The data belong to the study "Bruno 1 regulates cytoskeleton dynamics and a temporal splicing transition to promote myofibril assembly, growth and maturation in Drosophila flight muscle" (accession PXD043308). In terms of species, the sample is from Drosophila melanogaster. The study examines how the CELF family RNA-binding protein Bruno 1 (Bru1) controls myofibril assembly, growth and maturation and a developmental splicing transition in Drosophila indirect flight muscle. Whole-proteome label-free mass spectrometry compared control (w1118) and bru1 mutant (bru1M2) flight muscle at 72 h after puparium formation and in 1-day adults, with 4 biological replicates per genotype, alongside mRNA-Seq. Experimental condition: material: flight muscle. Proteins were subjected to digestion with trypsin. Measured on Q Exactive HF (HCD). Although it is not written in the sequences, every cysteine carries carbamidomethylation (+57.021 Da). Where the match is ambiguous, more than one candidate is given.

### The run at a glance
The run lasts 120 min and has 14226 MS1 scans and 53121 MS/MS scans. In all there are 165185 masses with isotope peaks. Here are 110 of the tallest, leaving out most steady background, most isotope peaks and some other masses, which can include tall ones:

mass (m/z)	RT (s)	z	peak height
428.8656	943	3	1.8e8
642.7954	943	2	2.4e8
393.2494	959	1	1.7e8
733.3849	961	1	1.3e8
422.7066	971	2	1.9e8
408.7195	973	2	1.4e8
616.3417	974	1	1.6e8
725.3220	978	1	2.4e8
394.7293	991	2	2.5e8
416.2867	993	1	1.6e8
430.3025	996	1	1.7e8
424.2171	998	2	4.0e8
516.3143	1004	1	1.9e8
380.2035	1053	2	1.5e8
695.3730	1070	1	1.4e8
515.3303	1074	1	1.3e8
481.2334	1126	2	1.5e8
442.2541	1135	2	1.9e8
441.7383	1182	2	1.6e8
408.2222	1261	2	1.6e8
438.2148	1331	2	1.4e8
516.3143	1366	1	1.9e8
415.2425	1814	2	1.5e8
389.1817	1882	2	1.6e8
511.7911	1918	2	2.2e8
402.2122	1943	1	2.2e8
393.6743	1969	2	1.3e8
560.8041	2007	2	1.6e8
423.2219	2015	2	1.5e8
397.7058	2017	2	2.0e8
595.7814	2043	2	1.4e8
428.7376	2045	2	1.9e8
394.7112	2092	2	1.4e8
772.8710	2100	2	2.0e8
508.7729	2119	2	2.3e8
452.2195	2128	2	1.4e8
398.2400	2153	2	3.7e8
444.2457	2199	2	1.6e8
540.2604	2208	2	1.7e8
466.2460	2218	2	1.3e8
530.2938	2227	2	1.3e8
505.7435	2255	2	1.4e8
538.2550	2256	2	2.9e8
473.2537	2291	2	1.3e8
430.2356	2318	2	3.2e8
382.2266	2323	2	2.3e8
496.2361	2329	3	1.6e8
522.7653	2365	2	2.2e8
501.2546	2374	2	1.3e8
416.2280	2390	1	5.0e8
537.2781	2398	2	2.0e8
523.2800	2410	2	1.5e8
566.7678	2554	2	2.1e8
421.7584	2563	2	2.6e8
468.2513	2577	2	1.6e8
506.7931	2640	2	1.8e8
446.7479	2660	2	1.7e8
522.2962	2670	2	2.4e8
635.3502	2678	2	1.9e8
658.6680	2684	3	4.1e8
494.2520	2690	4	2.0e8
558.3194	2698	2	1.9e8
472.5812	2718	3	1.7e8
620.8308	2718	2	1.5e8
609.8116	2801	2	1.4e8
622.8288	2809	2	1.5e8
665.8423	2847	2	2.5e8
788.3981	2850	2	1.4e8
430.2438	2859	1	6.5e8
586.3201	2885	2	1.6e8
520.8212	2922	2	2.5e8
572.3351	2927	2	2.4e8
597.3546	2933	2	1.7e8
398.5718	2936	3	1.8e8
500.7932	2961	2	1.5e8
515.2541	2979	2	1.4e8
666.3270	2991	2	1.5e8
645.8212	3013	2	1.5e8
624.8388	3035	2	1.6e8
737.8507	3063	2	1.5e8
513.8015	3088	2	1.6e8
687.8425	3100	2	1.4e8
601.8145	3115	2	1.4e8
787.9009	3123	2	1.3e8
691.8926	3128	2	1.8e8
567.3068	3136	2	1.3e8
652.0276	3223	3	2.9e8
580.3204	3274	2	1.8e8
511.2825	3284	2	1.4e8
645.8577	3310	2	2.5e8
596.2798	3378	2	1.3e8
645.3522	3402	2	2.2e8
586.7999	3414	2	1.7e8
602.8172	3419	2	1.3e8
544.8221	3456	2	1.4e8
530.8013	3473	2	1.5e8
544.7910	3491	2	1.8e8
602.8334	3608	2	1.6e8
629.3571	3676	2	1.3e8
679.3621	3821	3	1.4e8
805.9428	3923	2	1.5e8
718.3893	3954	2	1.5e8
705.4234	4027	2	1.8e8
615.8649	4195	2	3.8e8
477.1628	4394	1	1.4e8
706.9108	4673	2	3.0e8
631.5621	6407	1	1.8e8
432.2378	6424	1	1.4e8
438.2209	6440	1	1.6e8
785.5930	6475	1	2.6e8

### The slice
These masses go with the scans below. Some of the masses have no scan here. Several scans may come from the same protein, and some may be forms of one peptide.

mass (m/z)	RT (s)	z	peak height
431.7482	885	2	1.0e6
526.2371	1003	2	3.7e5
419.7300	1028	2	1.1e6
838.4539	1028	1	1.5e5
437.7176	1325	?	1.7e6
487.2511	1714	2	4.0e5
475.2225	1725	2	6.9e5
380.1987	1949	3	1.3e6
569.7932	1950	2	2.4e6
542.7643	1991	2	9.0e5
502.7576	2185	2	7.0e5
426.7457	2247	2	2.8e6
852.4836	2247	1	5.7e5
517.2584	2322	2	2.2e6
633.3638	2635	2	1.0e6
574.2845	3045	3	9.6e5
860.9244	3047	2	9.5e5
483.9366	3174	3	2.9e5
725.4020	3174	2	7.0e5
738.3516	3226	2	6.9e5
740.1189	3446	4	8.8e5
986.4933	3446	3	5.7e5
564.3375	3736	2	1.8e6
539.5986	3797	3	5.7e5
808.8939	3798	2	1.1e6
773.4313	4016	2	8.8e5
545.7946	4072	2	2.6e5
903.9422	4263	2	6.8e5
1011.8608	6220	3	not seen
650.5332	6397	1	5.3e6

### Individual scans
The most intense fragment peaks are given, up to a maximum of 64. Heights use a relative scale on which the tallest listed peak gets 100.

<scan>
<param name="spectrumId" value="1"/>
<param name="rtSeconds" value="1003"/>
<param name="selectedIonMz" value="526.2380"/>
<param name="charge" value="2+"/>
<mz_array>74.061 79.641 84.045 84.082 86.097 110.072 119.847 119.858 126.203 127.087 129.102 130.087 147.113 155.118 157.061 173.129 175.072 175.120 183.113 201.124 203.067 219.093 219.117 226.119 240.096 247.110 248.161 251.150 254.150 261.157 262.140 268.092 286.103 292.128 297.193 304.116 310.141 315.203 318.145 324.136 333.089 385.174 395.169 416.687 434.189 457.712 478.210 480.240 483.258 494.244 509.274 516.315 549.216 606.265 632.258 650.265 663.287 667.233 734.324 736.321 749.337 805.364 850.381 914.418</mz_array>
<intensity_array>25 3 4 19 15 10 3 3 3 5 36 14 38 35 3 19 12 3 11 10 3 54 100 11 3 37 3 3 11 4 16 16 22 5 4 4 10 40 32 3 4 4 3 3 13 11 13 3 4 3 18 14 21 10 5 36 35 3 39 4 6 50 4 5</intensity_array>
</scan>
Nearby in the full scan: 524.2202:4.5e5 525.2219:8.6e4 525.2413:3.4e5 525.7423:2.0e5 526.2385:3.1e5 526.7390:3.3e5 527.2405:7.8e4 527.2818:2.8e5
Top candidate: M[+15.9949]VAAGGACGNK
Probability correct: 99%
Not ruled out: -
Peaks accounted for: {"219.117": "a2", "805.364": "y9", "734.324": "y8", "147.113": "y1", "247.110": "b2", "129.102": "y1-H2O", "663.287": "y7", "318.145": "b3", "84.082": "Imm-K-NH3", "130.087": "y1-NH3", "478.210": "y4", "254.150": "b3-CH4SO", "183.113": "b2-CH4SO", "606.265": "y6", "261.157": "y2"}

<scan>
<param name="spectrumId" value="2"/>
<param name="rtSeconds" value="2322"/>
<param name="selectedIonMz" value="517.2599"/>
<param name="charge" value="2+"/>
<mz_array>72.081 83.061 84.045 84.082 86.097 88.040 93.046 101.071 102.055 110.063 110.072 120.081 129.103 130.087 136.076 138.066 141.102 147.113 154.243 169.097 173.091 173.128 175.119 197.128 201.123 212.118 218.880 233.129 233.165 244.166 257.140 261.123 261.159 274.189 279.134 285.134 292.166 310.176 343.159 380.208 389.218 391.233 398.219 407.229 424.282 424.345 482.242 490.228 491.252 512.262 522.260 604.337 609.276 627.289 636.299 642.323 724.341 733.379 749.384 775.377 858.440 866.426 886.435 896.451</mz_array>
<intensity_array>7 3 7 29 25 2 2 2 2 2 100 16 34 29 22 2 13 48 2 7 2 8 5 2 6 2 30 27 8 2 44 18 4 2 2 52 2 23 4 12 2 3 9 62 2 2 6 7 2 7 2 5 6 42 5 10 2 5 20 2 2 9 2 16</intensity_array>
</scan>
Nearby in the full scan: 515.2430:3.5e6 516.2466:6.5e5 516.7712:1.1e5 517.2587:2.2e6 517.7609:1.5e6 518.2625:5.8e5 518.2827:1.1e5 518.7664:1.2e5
Top candidate: HFINDPYK
Probability correct: 90%
Not ruled out: FHNLM[+15.9949]VEK (prob. 5%)
The fragments do not clearly separate these candidates.
Peaks accounted for, assuming the first: {"110.072": "Imm-H", "407.229": "y3", "285.134": "b2", "147.113": "y1", "257.140": "a2", "627.289": "b5", "129.103": "y1-H2O", "130.087": "y1-NH3", "84.082": "Imm-K-NH3", "233.129": "internal PY-CO", "86.097": "Imm-L/I", "310.176": "y2", "136.076": "Imm-Y", "749.384": "y6", "261.123": "internal PY", "120.081": "Imm-F", "896.451": "y7", "380.208": "b3-H2O", "398.219": "b3", "233.165": "internal FI-CO", "490.228": "internal FIND", "512.262": "b4", "609.276": "b5-H2O", "636.299": "y5", "261.159": "internal FI", "343.159": "internal IND", "292.166": "y2-H2O", "522.260": "y4", "389.218": "y3-H2O", "88.040": "Imm-D", "724.341": "b6"}

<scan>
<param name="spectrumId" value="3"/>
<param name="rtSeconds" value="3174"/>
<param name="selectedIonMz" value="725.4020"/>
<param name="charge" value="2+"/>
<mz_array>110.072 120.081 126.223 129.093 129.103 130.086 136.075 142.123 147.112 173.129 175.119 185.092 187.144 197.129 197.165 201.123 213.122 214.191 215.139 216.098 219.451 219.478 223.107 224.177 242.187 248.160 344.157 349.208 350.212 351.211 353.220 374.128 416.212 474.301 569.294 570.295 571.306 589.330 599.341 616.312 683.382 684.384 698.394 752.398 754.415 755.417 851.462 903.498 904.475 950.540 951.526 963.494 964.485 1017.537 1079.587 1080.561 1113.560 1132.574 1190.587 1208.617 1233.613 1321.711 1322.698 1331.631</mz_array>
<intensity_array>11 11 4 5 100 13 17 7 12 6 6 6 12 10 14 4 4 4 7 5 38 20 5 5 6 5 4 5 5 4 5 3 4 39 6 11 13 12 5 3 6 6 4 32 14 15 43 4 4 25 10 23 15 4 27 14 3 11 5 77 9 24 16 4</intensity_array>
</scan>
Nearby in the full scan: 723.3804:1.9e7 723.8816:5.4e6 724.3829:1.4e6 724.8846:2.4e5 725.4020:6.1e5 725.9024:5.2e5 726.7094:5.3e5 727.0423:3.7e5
Top candidate: KIEEVVYDVSIR
Probability correct: 99%
Not ruled out: -
Peaks accounted for: {"1208.617": "y10", "851.462": "y7", "474.301": "y4", "752.398": "y6", "1079.587": "y9", "950.540": "y8", "1321.711": "y11", "136.075": "Imm-Y", "589.330": "y5", "242.187": "b2", "175.119": "y1", "224.177": "b2-H2O", "599.341": "b5", "353.220": "b3-H2O", "214.191": "a2"}

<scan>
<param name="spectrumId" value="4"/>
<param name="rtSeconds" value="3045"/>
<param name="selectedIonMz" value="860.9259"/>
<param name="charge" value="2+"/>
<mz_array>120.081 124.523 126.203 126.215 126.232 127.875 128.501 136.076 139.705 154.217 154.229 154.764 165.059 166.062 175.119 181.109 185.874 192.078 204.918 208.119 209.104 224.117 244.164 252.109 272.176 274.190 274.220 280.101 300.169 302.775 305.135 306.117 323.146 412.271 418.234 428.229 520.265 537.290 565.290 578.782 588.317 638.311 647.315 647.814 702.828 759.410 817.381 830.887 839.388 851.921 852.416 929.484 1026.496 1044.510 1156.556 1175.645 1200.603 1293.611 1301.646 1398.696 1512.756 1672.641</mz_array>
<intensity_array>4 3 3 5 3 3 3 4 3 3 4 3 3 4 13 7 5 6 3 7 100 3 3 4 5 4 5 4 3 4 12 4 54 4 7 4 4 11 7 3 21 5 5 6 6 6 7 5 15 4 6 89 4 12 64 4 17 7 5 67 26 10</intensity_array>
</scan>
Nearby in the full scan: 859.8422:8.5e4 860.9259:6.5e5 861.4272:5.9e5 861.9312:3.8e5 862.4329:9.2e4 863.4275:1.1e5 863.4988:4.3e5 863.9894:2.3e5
Top candidate: WLQHPEINDGGLGER
Probability correct: 90%
Not ruled out: -
Peaks accounted for: {"1156.556": "y11", "588.317": "y6", "175.119": "y1", "537.290": "a4", "817.381": "y8", "1293.611": "y12", "565.290": "b4", "702.828": "y13-NH3^2", "647.814": "y12^2 13C", "852.416": "precursor-NH3^2", "638.311": "y12-H2O^2", "272.176": "a2", "647.315": "y12^2", "428.229": "b3", "851.921": "precursor-H2O^2", "300.169": "b2", "578.782": "y11^2"}

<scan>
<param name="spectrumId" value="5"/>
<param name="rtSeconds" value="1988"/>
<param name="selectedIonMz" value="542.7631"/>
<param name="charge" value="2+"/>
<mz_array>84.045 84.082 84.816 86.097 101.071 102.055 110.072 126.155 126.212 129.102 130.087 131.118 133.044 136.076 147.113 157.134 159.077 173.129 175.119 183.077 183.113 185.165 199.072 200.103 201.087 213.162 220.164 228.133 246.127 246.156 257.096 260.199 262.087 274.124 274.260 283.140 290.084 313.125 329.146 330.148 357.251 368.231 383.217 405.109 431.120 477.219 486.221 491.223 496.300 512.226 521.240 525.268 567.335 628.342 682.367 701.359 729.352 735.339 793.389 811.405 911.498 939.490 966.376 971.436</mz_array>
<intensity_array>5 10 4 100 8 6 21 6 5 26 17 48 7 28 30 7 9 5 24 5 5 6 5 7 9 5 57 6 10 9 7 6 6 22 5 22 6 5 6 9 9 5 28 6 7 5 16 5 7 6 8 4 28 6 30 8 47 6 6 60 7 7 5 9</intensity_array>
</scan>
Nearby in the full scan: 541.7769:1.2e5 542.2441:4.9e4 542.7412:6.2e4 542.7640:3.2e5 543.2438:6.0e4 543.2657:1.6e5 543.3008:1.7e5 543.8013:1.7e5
Top candidate: LCEDAIHAR
Probability correct: 99%
Not ruled out: -
Peaks accounted for: {"86.097": "Imm-L/I", "811.405": "y7", "682.367": "y6", "567.335": "y5", "383.217": "y3", "175.119": "y1", "274.124": "b2", "110.072": "Imm-H", "486.221": "y8^2", "246.127": "a2", "971.436": "y8", "246.156": "y2", "133.044": "Imm-C(cam)", "496.300": "y4", "102.055": "Imm-E", "405.109": "internal CED", "793.389": "y7-H2O", "477.219": "y8-H2O^2", "84.045": "Imm-E-H2O"}

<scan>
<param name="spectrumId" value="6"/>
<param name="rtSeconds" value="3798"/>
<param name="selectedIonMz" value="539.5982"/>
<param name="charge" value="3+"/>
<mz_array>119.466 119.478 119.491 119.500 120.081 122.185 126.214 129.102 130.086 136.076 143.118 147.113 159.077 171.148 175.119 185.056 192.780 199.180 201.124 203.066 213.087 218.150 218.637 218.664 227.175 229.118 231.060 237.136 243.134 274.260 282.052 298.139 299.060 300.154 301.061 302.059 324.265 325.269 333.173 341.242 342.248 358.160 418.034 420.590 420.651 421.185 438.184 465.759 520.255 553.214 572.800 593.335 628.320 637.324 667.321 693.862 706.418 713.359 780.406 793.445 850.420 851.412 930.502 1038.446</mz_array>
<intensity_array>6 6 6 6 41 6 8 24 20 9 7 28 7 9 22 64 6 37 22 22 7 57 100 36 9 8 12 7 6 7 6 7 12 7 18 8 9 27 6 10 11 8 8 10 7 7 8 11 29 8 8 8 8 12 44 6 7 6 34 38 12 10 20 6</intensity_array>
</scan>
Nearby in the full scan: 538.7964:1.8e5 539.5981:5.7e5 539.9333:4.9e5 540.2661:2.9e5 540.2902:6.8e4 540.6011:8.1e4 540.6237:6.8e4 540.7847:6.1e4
Top candidate: DDIEDVHSLFLDAK
Probability correct: 99%
Not ruled out: -
Peaks accounted for: {"218.150": "y2", "120.081": "Imm-F", "793.445": "y7", "147.113": "y1", "129.102": "y1-H2O", "201.124": "y2-NH3", "203.066": "a2", "130.086": "y1-NH3", "930.502": "y8", "231.060": "b2", "637.324": "y11^2", "465.759": "y8^2", "358.160": "internal DIE", "572.800": "y10^2", "628.320": "y11-H2O^2", "593.335": "y5", "706.418": "y6", "333.173": "y3", "693.862": "y12^2"}
Looks chimeric with: EGILFVMDR [z=2] - y1 175.119, b3 300.154, y3 421.185, y4 520.255, y5 667.321, y6 780.406

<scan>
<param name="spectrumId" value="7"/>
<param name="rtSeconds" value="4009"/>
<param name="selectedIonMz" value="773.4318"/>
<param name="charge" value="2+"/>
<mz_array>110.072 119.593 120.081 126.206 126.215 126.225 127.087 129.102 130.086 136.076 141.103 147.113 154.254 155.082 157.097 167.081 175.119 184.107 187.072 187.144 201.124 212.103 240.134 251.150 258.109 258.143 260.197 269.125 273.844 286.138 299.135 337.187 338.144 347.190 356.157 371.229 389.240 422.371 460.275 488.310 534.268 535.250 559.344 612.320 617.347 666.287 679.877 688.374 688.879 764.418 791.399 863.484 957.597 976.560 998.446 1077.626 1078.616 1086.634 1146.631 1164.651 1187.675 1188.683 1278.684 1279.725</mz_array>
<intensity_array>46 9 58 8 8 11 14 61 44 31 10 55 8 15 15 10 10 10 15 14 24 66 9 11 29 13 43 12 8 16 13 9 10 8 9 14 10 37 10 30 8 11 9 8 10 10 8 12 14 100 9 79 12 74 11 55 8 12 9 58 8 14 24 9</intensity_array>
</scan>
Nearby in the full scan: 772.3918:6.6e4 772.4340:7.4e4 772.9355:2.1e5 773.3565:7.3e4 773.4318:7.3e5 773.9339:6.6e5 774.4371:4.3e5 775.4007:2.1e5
Top candidate: IGPNSTLVFEVELK
Probability correct: 99%
Not ruled out: -
Peaks accounted for: {"764.418": "y6", "863.484": "y7", "976.560": "y8", "212.103": "internal PN", "129.102": "y1-H2O", "1164.651": "y10", "120.081": "Imm-F", "147.113": "y1", "1077.626": "y9", "130.086": "y1-NH3", "260.197": "y2", "488.310": "y4", "1278.684": "y11", "155.082": "internal GP", "371.229": "y3-H2O", "688.879": "y12^2 13C", "127.087": "internal GP-CO", "299.135": "internal PNS", "688.374": "y12^2", "269.125": "internal GPN", "389.240": "y3", "184.107": "internal PN-CO", "617.347": "y5", "1146.631": "y10-H2O", "356.157": "internal GPNS", "679.877": "y12-NH3^2"}

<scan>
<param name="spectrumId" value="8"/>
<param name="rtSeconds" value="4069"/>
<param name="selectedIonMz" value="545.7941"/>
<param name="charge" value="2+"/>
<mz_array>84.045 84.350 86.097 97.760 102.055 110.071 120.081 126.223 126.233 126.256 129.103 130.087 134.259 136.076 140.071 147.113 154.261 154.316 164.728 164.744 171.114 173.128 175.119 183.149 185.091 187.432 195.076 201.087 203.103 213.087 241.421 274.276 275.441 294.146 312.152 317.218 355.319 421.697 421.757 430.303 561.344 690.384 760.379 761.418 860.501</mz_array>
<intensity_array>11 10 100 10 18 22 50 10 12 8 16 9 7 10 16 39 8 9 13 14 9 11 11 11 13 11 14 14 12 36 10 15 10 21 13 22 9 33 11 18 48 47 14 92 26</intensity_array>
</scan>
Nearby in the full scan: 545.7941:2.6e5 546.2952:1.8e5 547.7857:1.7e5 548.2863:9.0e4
Top candidate: ETVAEMLGLK
Probability correct: 99%
Not ruled out: -
Peaks accounted for: {"86.097": "Imm-L/I", "761.418": "y7", "561.344": "y5", "690.384": "y6", "147.113": "y1", "213.087": "b2-H2O", "317.218": "y3", "430.303": "y4", "102.055": "a1", "129.103": "y1-H2O", "201.087": "internal AE", "312.152": "b3-H2O", "203.103": "a2", "84.045": "Imm-E-H2O", "171.114": "internal VA", "130.087": "y1-NH3"}

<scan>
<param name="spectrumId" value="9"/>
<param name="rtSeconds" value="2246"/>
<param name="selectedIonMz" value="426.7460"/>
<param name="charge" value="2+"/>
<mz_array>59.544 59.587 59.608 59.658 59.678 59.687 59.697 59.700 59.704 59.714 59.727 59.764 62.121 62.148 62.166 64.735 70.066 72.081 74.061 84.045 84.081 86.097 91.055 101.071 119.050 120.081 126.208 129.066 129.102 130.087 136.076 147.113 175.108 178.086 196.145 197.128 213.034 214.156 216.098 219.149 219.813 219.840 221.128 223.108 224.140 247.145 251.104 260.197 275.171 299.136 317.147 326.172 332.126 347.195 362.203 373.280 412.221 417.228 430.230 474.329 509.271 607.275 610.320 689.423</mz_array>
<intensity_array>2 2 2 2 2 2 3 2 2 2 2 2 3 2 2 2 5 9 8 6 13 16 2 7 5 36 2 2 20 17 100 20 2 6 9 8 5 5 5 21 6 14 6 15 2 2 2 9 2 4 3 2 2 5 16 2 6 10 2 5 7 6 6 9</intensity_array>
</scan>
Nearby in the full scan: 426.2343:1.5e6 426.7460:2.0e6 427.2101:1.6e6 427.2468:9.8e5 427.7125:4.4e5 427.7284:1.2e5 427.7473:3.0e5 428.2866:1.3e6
Top candidate: YSQTIIK
Probability correct: 99%
Not ruled out: -
Peaks accounted for: {"136.076": "Imm-Y", "129.102": "y1-H2O", "147.113": "y1", "130.087": "y1-NH3", "86.097": "Imm-L/I", "223.108": "a2", "84.081": "Imm-K-NH3", "689.423": "y6", "260.197": "y2", "74.061": "Imm-T", "101.071": "Imm-Q", "84.045": "Imm-Q-NH3", "474.329": "y4", "299.136": "internal SQT-H2O", "317.147": "internal SQT", "251.104": "b2", "430.230": "internal SQTI", "373.280": "y3"}

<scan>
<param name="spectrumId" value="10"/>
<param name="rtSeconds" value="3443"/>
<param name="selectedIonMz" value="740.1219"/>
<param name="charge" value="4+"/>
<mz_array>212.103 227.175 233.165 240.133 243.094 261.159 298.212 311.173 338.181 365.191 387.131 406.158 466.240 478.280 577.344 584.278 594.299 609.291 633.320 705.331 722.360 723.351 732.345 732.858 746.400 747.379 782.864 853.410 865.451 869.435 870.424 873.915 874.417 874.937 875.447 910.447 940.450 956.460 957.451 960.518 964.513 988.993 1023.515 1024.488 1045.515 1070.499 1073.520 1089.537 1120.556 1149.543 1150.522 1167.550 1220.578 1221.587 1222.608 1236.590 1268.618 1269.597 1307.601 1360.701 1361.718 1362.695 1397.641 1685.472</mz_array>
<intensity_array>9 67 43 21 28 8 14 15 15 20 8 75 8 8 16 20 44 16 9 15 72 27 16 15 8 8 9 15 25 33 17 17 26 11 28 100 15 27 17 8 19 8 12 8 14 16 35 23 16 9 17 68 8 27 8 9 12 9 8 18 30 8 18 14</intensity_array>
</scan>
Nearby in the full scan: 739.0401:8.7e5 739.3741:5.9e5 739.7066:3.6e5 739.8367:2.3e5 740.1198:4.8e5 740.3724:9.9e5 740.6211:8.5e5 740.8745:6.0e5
Top candidate: LIAPAAAESHLYHSVETPNSFQQQYR
Probability correct: 90%
Not ruled out: -
Peaks accounted for: {"722.360": "y5", "1167.550": "y9", "227.175": "b2", "594.299": "y4", "869.435": "y6", "956.460": "y7", "240.133": "internal APA", "584.278": "y9^2", "1397.641": "y11", "1150.522": "y9-NH3", "1070.499": "y8", "705.331": "y5-NH3", "338.181": "y2", "311.173": "internal APAA", "298.212": "b3", "1268.618": "y10", "1149.543": "y9-H2O", "466.240": "y3"}

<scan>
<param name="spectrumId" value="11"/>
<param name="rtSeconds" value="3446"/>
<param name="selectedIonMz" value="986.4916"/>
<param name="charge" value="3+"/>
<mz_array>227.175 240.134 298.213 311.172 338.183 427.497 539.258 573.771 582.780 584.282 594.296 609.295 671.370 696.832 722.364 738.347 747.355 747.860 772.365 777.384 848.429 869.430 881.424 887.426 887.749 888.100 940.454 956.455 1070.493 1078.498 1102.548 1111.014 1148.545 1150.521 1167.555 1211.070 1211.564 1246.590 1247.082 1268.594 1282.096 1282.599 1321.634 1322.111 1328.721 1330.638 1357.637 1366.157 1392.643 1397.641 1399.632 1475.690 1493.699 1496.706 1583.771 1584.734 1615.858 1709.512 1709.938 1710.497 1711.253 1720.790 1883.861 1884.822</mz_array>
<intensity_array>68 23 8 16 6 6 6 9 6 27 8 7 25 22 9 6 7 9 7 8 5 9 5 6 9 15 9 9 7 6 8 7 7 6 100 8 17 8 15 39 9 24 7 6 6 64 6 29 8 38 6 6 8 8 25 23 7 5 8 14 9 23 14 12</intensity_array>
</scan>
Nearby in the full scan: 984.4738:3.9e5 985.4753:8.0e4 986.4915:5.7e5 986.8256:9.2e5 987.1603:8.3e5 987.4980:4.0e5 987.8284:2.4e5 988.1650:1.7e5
Same neutral mass as scan 10, in a different charge state and at about the same time. Recurring here: scan 10's y5, y6, y7, y8, y9, y9^2, y10 and y11.
Top candidate: LIAPAAAESHLYHSVETPNSFQQQYR
Probability correct: 99%
Not ruled out: -
Peaks accounted for: {"1167.555": "y9", "227.175": "b2", "1330.638": "y23^2", "1268.594": "y10", "1397.641": "y11", "1366.157": "y24^2", "584.282": "y9^2", "1583.771": "y13", "1282.599": "y22^2 13C", "240.134": "internal APA", "1720.790": "y14", "1211.564": "y20^2 13C", "311.172": "internal APAA", "1247.082": "b23^2 13C", "1883.861": "y15", "956.455": "y7", "869.430": "y6", "722.364": "y5", "1282.096": "y22^2", "1246.590": "b23^2", "1496.706": "y12", "298.213": "b3", "1211.070": "y20^2", "594.296": "y4", "1111.014": "y18^2", "1321.634": "y23-H2O^2", "1070.493": "y8", "338.183": "y2", "887.426": "y23^3", "1322.111": "y23-NH3^2", "1357.637": "y24-NH3^2", "1150.521": "y9-NH3"}

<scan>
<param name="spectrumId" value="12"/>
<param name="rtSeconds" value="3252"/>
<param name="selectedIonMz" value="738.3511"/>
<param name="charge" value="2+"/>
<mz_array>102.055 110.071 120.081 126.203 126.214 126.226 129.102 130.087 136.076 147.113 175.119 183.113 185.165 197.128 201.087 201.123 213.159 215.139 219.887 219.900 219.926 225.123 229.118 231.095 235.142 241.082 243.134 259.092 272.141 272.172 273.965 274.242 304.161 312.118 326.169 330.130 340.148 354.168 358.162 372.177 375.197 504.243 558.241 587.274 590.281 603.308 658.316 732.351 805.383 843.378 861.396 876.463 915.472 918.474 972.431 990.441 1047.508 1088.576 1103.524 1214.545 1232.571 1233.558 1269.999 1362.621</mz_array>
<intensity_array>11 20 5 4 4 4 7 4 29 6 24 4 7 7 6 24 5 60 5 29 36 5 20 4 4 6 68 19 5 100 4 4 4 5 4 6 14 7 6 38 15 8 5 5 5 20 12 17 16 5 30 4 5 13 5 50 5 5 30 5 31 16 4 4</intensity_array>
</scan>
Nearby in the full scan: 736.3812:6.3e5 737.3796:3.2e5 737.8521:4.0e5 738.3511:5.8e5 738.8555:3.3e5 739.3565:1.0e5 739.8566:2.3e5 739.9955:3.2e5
Top candidate: VEEAELFAAEDPR
Probability correct: 90%
Not ruled out: -
Peaks accounted for: {"272.172": "y2", "201.123": "a2", "175.119": "y1", "229.118": "b2", "805.383": "y7", "340.148": "b3-H2O", "918.474": "y8", "658.316": "y6", "102.055": "Imm-E", "358.162": "b3", "330.130": "internal EEA", "587.274": "y5", "120.081": "Imm-F", "1047.508": "y9", "558.241": "b5", "312.118": "internal EEA-H2O"}
Looks chimeric with: IEELEEEVEAER [z=2] - b2 243.134, y2 304.161, b3 372.177, y3 375.197, y4 504.243, y5 603.308, y6 732.351, y7 861.396, y8 990.441, y9 1103.524, y10 1232.571

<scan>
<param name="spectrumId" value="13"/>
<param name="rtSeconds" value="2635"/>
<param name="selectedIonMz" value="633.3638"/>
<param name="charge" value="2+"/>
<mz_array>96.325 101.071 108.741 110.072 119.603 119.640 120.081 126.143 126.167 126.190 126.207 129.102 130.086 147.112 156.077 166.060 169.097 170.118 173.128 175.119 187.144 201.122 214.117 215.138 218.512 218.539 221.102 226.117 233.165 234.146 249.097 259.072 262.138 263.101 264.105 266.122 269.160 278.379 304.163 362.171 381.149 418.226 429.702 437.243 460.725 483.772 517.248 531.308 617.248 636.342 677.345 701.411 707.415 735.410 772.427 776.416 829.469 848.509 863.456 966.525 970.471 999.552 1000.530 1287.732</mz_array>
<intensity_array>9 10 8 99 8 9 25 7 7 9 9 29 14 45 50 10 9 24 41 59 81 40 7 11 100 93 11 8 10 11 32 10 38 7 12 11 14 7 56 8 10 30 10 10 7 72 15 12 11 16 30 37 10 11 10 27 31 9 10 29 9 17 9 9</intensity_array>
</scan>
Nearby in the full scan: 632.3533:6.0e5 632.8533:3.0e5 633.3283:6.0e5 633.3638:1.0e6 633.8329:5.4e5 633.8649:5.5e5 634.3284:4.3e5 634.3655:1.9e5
Top candidate: SLVHQAVLGVDK
Probability correct: 99%
Not ruled out: -
Peaks accounted for: {"110.072": "Imm-H", "483.772": "y9^2", "147.112": "y1", "173.128": "a2", "201.122": "b2", "262.138": "y2", "701.411": "y7", "829.469": "y8", "418.226": "y4", "129.102": "y1-H2O", "966.525": "y9", "636.342": "b6", "130.086": "y1-NH3", "531.308": "y5", "735.410": "b7", "101.071": "Imm-Q", "707.415": "a7", "437.243": "b4"}

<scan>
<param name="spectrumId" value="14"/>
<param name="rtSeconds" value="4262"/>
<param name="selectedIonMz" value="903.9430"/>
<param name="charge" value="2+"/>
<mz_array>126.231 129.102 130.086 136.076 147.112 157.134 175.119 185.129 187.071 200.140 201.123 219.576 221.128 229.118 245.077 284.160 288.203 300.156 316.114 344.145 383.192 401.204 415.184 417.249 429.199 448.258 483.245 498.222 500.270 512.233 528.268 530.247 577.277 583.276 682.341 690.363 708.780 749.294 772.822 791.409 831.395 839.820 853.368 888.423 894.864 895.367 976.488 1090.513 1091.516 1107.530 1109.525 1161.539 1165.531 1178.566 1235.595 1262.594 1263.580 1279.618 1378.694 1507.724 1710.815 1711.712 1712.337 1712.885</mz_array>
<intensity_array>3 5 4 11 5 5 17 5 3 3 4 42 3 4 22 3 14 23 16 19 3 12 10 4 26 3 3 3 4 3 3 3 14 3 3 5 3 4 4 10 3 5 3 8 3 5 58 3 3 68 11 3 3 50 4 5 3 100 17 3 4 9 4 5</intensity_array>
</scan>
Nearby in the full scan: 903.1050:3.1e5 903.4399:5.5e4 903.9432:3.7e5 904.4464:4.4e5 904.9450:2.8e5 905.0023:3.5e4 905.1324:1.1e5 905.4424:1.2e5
Top candidate: LADEVTAMANTLCELR
Probability correct: 99%
Not ruled out: -
Peaks accounted for: {"1279.618": "y11", "1107.530": "y9", "976.488": "y8", "1178.566": "y10", "429.199": "b4", "300.156": "b3", "245.077": "internal DE", "344.145": "internal DEV", "1378.694": "y12", "175.119": "y1", "316.114": "internal ADE", "288.203": "y2", "577.277": "y4", "401.204": "a4", "415.184": "internal ADEV", "791.409": "y6", "888.423": "y7-NH3", "185.129": "b2", "1262.594": "y11-NH3", "690.363": "y5", "157.134": "a2", "500.270": "a5", "417.249": "y3", "201.123": "internal VT", "229.118": "internal EV", "682.341": "b7-H2O", "528.268": "b5", "1161.539": "y10-NH3", "187.071": "internal AD", "1091.516": "y9-NH3 13C", "1090.513": "y9-NH3", "1507.724": "y13", "831.395": "b8"}

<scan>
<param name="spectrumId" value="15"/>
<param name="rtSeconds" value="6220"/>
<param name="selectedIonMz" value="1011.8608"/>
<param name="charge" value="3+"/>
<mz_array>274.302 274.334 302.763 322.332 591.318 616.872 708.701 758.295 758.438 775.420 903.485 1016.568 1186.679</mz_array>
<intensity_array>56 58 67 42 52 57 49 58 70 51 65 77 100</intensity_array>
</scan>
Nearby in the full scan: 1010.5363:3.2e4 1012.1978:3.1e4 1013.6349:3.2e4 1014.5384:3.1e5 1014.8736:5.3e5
Top candidate: ISQSEGFHLDVEDYLLGILQLASELSR at M+1
Probability correct: 60%
Not ruled out: -
Peaks accounted for: {"1186.679": "y11", "1016.568": "y9", "903.485": "y8", "591.318": "y5", "775.420": "y7"}

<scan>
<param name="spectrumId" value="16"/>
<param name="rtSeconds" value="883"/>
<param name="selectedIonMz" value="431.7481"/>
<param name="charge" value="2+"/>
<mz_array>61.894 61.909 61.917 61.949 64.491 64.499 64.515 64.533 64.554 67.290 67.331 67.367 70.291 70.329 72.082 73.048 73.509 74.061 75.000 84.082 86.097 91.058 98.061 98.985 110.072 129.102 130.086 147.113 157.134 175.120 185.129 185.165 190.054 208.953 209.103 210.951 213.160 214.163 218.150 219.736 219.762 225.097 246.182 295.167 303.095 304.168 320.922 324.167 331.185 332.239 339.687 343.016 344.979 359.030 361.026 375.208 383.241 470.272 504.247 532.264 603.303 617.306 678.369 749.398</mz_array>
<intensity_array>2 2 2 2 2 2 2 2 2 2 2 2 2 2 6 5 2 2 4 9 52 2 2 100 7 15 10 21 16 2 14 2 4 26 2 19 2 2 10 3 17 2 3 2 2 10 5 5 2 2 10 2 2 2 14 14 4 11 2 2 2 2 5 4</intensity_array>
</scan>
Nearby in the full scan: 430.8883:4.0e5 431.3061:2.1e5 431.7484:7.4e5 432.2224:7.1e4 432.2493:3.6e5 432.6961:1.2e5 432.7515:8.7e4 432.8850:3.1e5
Top candidate: IAAHSHVK
Probability correct: 99%
Not ruled out: -
Peaks accounted for: {"86.097": "Imm-L/I", "147.113": "y1", "157.134": "a2", "129.102": "y1-H2O", "375.208": "y7^2", "185.129": "b2", "470.272": "y4", "339.687": "y6^2", "304.168": "y5^2", "130.086": "y1-NH3", "84.082": "Imm-K-NH3", "110.072": "Imm-H", "72.082": "Imm-V", "678.369": "y6", "324.167": "internal SHV", "383.241": "y3", "749.398": "y7", "246.182": "y2", "617.306": "b6", "295.167": "y5-H2O^2"}

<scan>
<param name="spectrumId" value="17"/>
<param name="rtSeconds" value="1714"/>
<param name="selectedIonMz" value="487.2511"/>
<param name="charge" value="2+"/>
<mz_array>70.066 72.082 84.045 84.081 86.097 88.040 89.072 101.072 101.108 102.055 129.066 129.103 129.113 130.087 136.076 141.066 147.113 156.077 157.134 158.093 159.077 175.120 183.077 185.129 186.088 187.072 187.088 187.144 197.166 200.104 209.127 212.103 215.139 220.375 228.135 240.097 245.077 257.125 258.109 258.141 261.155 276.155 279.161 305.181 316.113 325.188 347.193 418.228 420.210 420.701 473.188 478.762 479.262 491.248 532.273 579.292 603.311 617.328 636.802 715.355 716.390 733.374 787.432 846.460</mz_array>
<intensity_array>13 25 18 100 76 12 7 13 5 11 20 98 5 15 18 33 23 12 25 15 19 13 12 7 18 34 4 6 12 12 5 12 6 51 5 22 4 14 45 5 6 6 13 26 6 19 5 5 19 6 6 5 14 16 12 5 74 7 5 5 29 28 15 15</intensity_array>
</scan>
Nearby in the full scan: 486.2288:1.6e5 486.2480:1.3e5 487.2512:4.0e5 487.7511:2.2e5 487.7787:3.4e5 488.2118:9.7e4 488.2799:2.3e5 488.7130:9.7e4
Top candidate: QEVDNQIK
Probability correct: 45%
Not ruled out: -
Peaks accounted for: {"84.081": "Imm-K-NH3", "129.103": "y1-H2O", "86.097": "Imm-L/I", "258.109": "b2", "716.390": "y6", "72.082": "Imm-V", "147.113": "y1", "240.097": "b2-H2O", "84.045": "Imm-E-H2O", "130.087": "y1-NH3", "101.072": "a1", "88.040": "Imm-D", "102.055": "Imm-E", "617.328": "y5", "101.108": "Imm-K"}
Looks chimeric with: ANAIANAAEK [z=2] - b2 186.088, b3 257.125, y2 276.155, y3 347.193, y4 418.228, y5 532.273, y6 603.311, y8 787.432

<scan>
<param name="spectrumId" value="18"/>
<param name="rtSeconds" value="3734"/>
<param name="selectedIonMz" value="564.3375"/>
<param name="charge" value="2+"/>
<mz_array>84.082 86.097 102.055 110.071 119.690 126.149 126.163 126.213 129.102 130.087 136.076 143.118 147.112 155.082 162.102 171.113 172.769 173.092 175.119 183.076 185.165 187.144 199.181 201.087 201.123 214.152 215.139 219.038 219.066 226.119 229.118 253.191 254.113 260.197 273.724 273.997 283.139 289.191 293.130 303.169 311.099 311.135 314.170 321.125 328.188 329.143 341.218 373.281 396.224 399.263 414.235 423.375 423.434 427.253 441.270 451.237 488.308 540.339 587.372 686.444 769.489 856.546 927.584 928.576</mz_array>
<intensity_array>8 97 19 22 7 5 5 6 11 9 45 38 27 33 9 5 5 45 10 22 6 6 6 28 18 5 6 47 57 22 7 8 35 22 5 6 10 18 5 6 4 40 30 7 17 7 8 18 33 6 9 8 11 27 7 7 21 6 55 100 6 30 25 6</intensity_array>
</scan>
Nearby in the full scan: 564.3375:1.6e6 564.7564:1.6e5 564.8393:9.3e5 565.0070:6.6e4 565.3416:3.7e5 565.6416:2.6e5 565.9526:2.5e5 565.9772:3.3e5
Top candidate: EAAGIVVDLIK
Probability correct: 99%
Not ruled out: -
Peaks accounted for: {"686.444": "y6", "86.097": "Imm-L/I", "587.372": "y5", "173.092": "a2", "311.135": "b4-H2O", "143.118": "internal GI-CO", "254.113": "b3-H2O", "856.546": "y8", "314.170": "internal VVD", "201.087": "b2", "147.112": "y1", "427.253": "internal IVVD", "927.584": "y9", "183.076": "b2-H2O", "260.197": "y2", "488.308": "y4", "102.055": "a1", "373.281": "y3", "201.123": "internal DL-CO", "328.188": "internal VDL", "129.102": "y1-H2O", "130.087": "y1-NH3", "341.218": "internal AGIV", "84.082": "Imm-K-NH3", "441.270": "internal VDLI", "229.118": "internal DL", "329.143": "b4", "171.113": "internal GI"}

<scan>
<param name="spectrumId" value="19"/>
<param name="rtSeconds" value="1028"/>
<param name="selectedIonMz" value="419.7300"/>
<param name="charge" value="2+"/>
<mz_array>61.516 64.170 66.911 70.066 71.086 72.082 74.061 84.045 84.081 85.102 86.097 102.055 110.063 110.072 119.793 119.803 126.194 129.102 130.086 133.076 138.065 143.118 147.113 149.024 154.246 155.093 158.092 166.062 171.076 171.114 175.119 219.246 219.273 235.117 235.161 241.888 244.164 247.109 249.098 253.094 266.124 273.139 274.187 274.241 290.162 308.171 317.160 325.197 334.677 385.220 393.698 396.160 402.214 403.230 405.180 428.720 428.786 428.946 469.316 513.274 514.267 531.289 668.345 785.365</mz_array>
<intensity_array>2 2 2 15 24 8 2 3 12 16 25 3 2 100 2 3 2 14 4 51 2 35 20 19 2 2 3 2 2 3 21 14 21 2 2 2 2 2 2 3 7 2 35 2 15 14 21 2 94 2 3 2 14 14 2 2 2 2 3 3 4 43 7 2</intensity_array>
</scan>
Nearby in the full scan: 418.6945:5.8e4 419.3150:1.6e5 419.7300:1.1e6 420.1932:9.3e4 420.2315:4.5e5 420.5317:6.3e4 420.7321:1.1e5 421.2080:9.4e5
Top candidate: GLHQEVR
Probability correct: 99%
Not ruled out: -
Peaks accounted for: {"110.072": "Imm-H", "334.677": "y5^2", "531.289": "y4", "274.187": "y2", "143.118": "a2", "86.097": "Imm-L/I", "175.119": "y1", "290.162": "b3-H2O", "403.230": "y3", "308.171": "b3", "72.082": "Imm-V", "668.345": "y5", "266.124": "internal HQ", "514.267": "y4-NH3", "102.055": "Imm-E", "171.114": "b2", "84.045": "Imm-E-H2O", "513.274": "y4-H2O", "158.092": "y1-NH3", "385.220": "y3-H2O"}

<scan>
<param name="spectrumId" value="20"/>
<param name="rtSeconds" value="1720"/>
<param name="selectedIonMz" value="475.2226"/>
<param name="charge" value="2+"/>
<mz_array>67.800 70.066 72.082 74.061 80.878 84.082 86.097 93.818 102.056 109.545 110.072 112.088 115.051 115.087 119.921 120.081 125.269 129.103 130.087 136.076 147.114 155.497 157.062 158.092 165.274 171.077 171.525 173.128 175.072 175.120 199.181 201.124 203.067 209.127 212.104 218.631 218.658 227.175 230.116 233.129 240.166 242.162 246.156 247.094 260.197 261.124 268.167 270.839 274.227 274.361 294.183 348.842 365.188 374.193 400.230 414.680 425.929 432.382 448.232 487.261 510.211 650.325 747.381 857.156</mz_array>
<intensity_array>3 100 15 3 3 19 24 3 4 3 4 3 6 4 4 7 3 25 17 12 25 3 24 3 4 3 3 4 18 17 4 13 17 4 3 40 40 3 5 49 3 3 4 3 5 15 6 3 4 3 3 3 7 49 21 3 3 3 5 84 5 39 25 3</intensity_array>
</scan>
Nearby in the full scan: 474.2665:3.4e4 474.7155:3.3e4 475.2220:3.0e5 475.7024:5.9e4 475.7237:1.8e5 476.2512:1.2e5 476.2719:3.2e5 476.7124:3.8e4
Top candidate: SDPYSGPAR
Probability correct: 99%
Not ruled out: -
Peaks accounted for: {"70.066": "Imm-P", "487.261": "y5", "233.129": "internal PY-CO", "374.193": "y7^2", "650.325": "y6", "747.381": "y7", "400.230": "y4", "175.072": "a2", "175.120": "y1", "203.067": "b2", "261.124": "internal PY", "136.076": "Imm-Y", "365.188": "y7-H2O^2", "246.156": "y2", "158.092": "y1-NH3", "112.088": "Imm-R-NH3"}

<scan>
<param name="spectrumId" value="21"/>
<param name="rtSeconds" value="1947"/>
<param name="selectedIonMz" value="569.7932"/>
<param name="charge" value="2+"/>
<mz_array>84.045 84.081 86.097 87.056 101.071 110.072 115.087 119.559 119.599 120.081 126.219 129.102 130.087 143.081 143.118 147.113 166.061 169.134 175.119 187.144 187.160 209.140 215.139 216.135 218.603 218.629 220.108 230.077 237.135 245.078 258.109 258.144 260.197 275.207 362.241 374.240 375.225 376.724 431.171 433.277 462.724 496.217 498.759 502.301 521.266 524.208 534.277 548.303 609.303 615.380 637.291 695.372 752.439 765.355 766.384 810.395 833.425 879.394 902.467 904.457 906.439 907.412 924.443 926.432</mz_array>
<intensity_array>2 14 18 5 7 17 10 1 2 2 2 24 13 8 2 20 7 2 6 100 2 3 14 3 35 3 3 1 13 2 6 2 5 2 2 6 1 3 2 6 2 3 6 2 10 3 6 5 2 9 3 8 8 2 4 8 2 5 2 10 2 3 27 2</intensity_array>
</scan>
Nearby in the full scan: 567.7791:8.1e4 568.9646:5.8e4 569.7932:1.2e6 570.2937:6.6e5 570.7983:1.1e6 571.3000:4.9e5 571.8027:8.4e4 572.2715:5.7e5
Top candidate: AADEHLQNLK
Probability correct: 90%
Not ruled out: -
Peaks accounted for: {"129.102": "y1-H2O", "147.113": "y1", "86.097": "Imm-L/I", "110.072": "Imm-H", "84.081": "Imm-K-NH3", "130.087": "y1-NH3", "115.087": "a2", "615.380": "y5", "143.081": "b2", "752.439": "y6", "101.071": "Imm-Q", "498.759": "y8^2", "258.109": "b3", "374.240": "y3", "534.277": "y9^2", "879.394": "b8", "87.056": "Imm-N", "260.197": "y2", "376.724": "y6^2", "524.208": "b5", "496.217": "a5", "637.291": "b6", "502.301": "y4", "765.355": "b7", "84.045": "Imm-E-H2O", "609.303": "a6"}

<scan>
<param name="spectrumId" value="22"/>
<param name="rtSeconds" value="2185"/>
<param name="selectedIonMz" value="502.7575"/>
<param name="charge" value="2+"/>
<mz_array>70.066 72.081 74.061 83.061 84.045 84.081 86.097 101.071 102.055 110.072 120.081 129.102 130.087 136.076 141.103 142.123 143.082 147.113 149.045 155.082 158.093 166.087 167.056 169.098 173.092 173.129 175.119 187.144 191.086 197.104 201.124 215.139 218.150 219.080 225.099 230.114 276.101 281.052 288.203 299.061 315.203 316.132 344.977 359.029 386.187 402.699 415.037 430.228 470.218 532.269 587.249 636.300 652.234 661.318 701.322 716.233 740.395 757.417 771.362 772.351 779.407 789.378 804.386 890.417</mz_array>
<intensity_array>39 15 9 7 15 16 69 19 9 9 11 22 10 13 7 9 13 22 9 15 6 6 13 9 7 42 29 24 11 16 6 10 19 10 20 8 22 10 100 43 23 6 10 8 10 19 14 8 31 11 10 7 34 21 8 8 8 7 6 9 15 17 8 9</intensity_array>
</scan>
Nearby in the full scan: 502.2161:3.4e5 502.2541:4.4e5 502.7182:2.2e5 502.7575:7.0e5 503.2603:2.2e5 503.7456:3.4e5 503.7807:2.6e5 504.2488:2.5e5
Top candidate: SLPAM[+15.9949]VGDAK
Probability correct: 90%
Not ruled out: -
Peaks accounted for: {"86.097": "Imm-L/I", "173.129": "a2", "70.066": "Imm-P", "129.102": "y1-H2O", "147.113": "y1", "218.150": "y2", "402.699": "y8^2", "84.081": "Imm-K-NH3", "72.081": "Imm-V", "130.087": "y1-NH3", "587.249": "internal PAM[+15.9949]VGD", "804.386": "y8", "740.395": "y8-CH4SO", "636.300": "y6", "316.132": "internal PAM[+15.9949]", "201.124": "b2"}

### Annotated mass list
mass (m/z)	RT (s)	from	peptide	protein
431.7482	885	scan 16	IAAHSHVK	pont
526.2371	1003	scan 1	M[+15.9949]VAAGGACGNK	Vinc
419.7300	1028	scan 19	GLHQEVR	Vinc
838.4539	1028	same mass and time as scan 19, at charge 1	GLHQEVR	Vinc
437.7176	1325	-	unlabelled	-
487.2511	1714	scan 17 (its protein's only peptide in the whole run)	QEVDNQIK (only a guess)	aust, if the peptide is right (rests on one peptide)
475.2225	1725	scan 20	SDPYSGPAR	Vinc
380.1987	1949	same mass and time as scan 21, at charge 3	AADEHLQNLK	Vinc
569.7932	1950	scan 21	AADEHLQNLK	Vinc
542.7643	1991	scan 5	LCEDAIHAR	Vinc
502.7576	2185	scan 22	SLPAM[+15.9949]VGDAK	Vinc
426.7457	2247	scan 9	YSQTIIK	Fkbp39
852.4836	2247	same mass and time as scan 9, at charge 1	YSQTIIK	Fkbp39
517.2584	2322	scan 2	HFINDPYK	-
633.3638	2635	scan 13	SLVHQAVLGVDK	Vinc
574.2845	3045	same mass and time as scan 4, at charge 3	WLQHPEINDGGLGER	Vinc
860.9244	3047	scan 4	WLQHPEINDGGLGER	Vinc
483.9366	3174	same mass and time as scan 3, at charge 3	KIEEVVYDVSIR	trsn
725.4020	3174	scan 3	KIEEVVYDVSIR	trsn
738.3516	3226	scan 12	VEEAELFAAEDPR	Hex-A
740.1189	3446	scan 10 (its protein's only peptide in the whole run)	LIAPAAAESHLYHSVETPNSFQQQYR	IP18220p (A2VER0) (rests on one peptide)
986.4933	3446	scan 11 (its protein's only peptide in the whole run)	LIAPAAAESHLYHSVETPNSFQQQYR	IP18220p (A2VER0) (rests on one peptide)
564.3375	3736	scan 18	EAAGIVVDLIK	pont
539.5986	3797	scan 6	DDIEDVHSLFLDAK	pont
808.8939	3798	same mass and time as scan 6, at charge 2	DDIEDVHSLFLDAK	pont
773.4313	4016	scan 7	IGPNSTLVFEVELK	Fkbp39
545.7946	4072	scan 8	ETVAEMLGLK	trsn
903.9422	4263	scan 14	LADEVTAMANTLCELR	Vinc
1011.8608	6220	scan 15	ISQSEGFHLDVEDYLLGILQLASELSR at M+1 (uncertain)	trsn, if the peptide is right
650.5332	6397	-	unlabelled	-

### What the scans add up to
- Scans 1, 4, 5, 13, 14, 19, 20, 21 and 22: 9 peptides of Vinculin (Vinc, O46037). These scans cover residues 96-104, 323-338, 364-375, 395-409, 531-541, 576-585, 622-630, 679-688 and 798-804 of its 961 residues.
- Scans 3 and 8: 2 peptides of Translin (trsn, Q7JVK6). These scans cover residues 118-127 and 205-216 of its 235 residues. Scan 15 may belong here too.
- Scans 6, 16 and 18: 3 peptides of RuvB-like helicase 1 (pont, Q9VH07). These scans cover residues 15-22, 47-57 and 428-441 of its 456 residues.
- Scans 7 and 9: 2 peptides of 39 kDa FK506-binding nuclear protein (Fkbp39, P54397). These scans cover residues 15-21 and 341-354 of its 357 residues.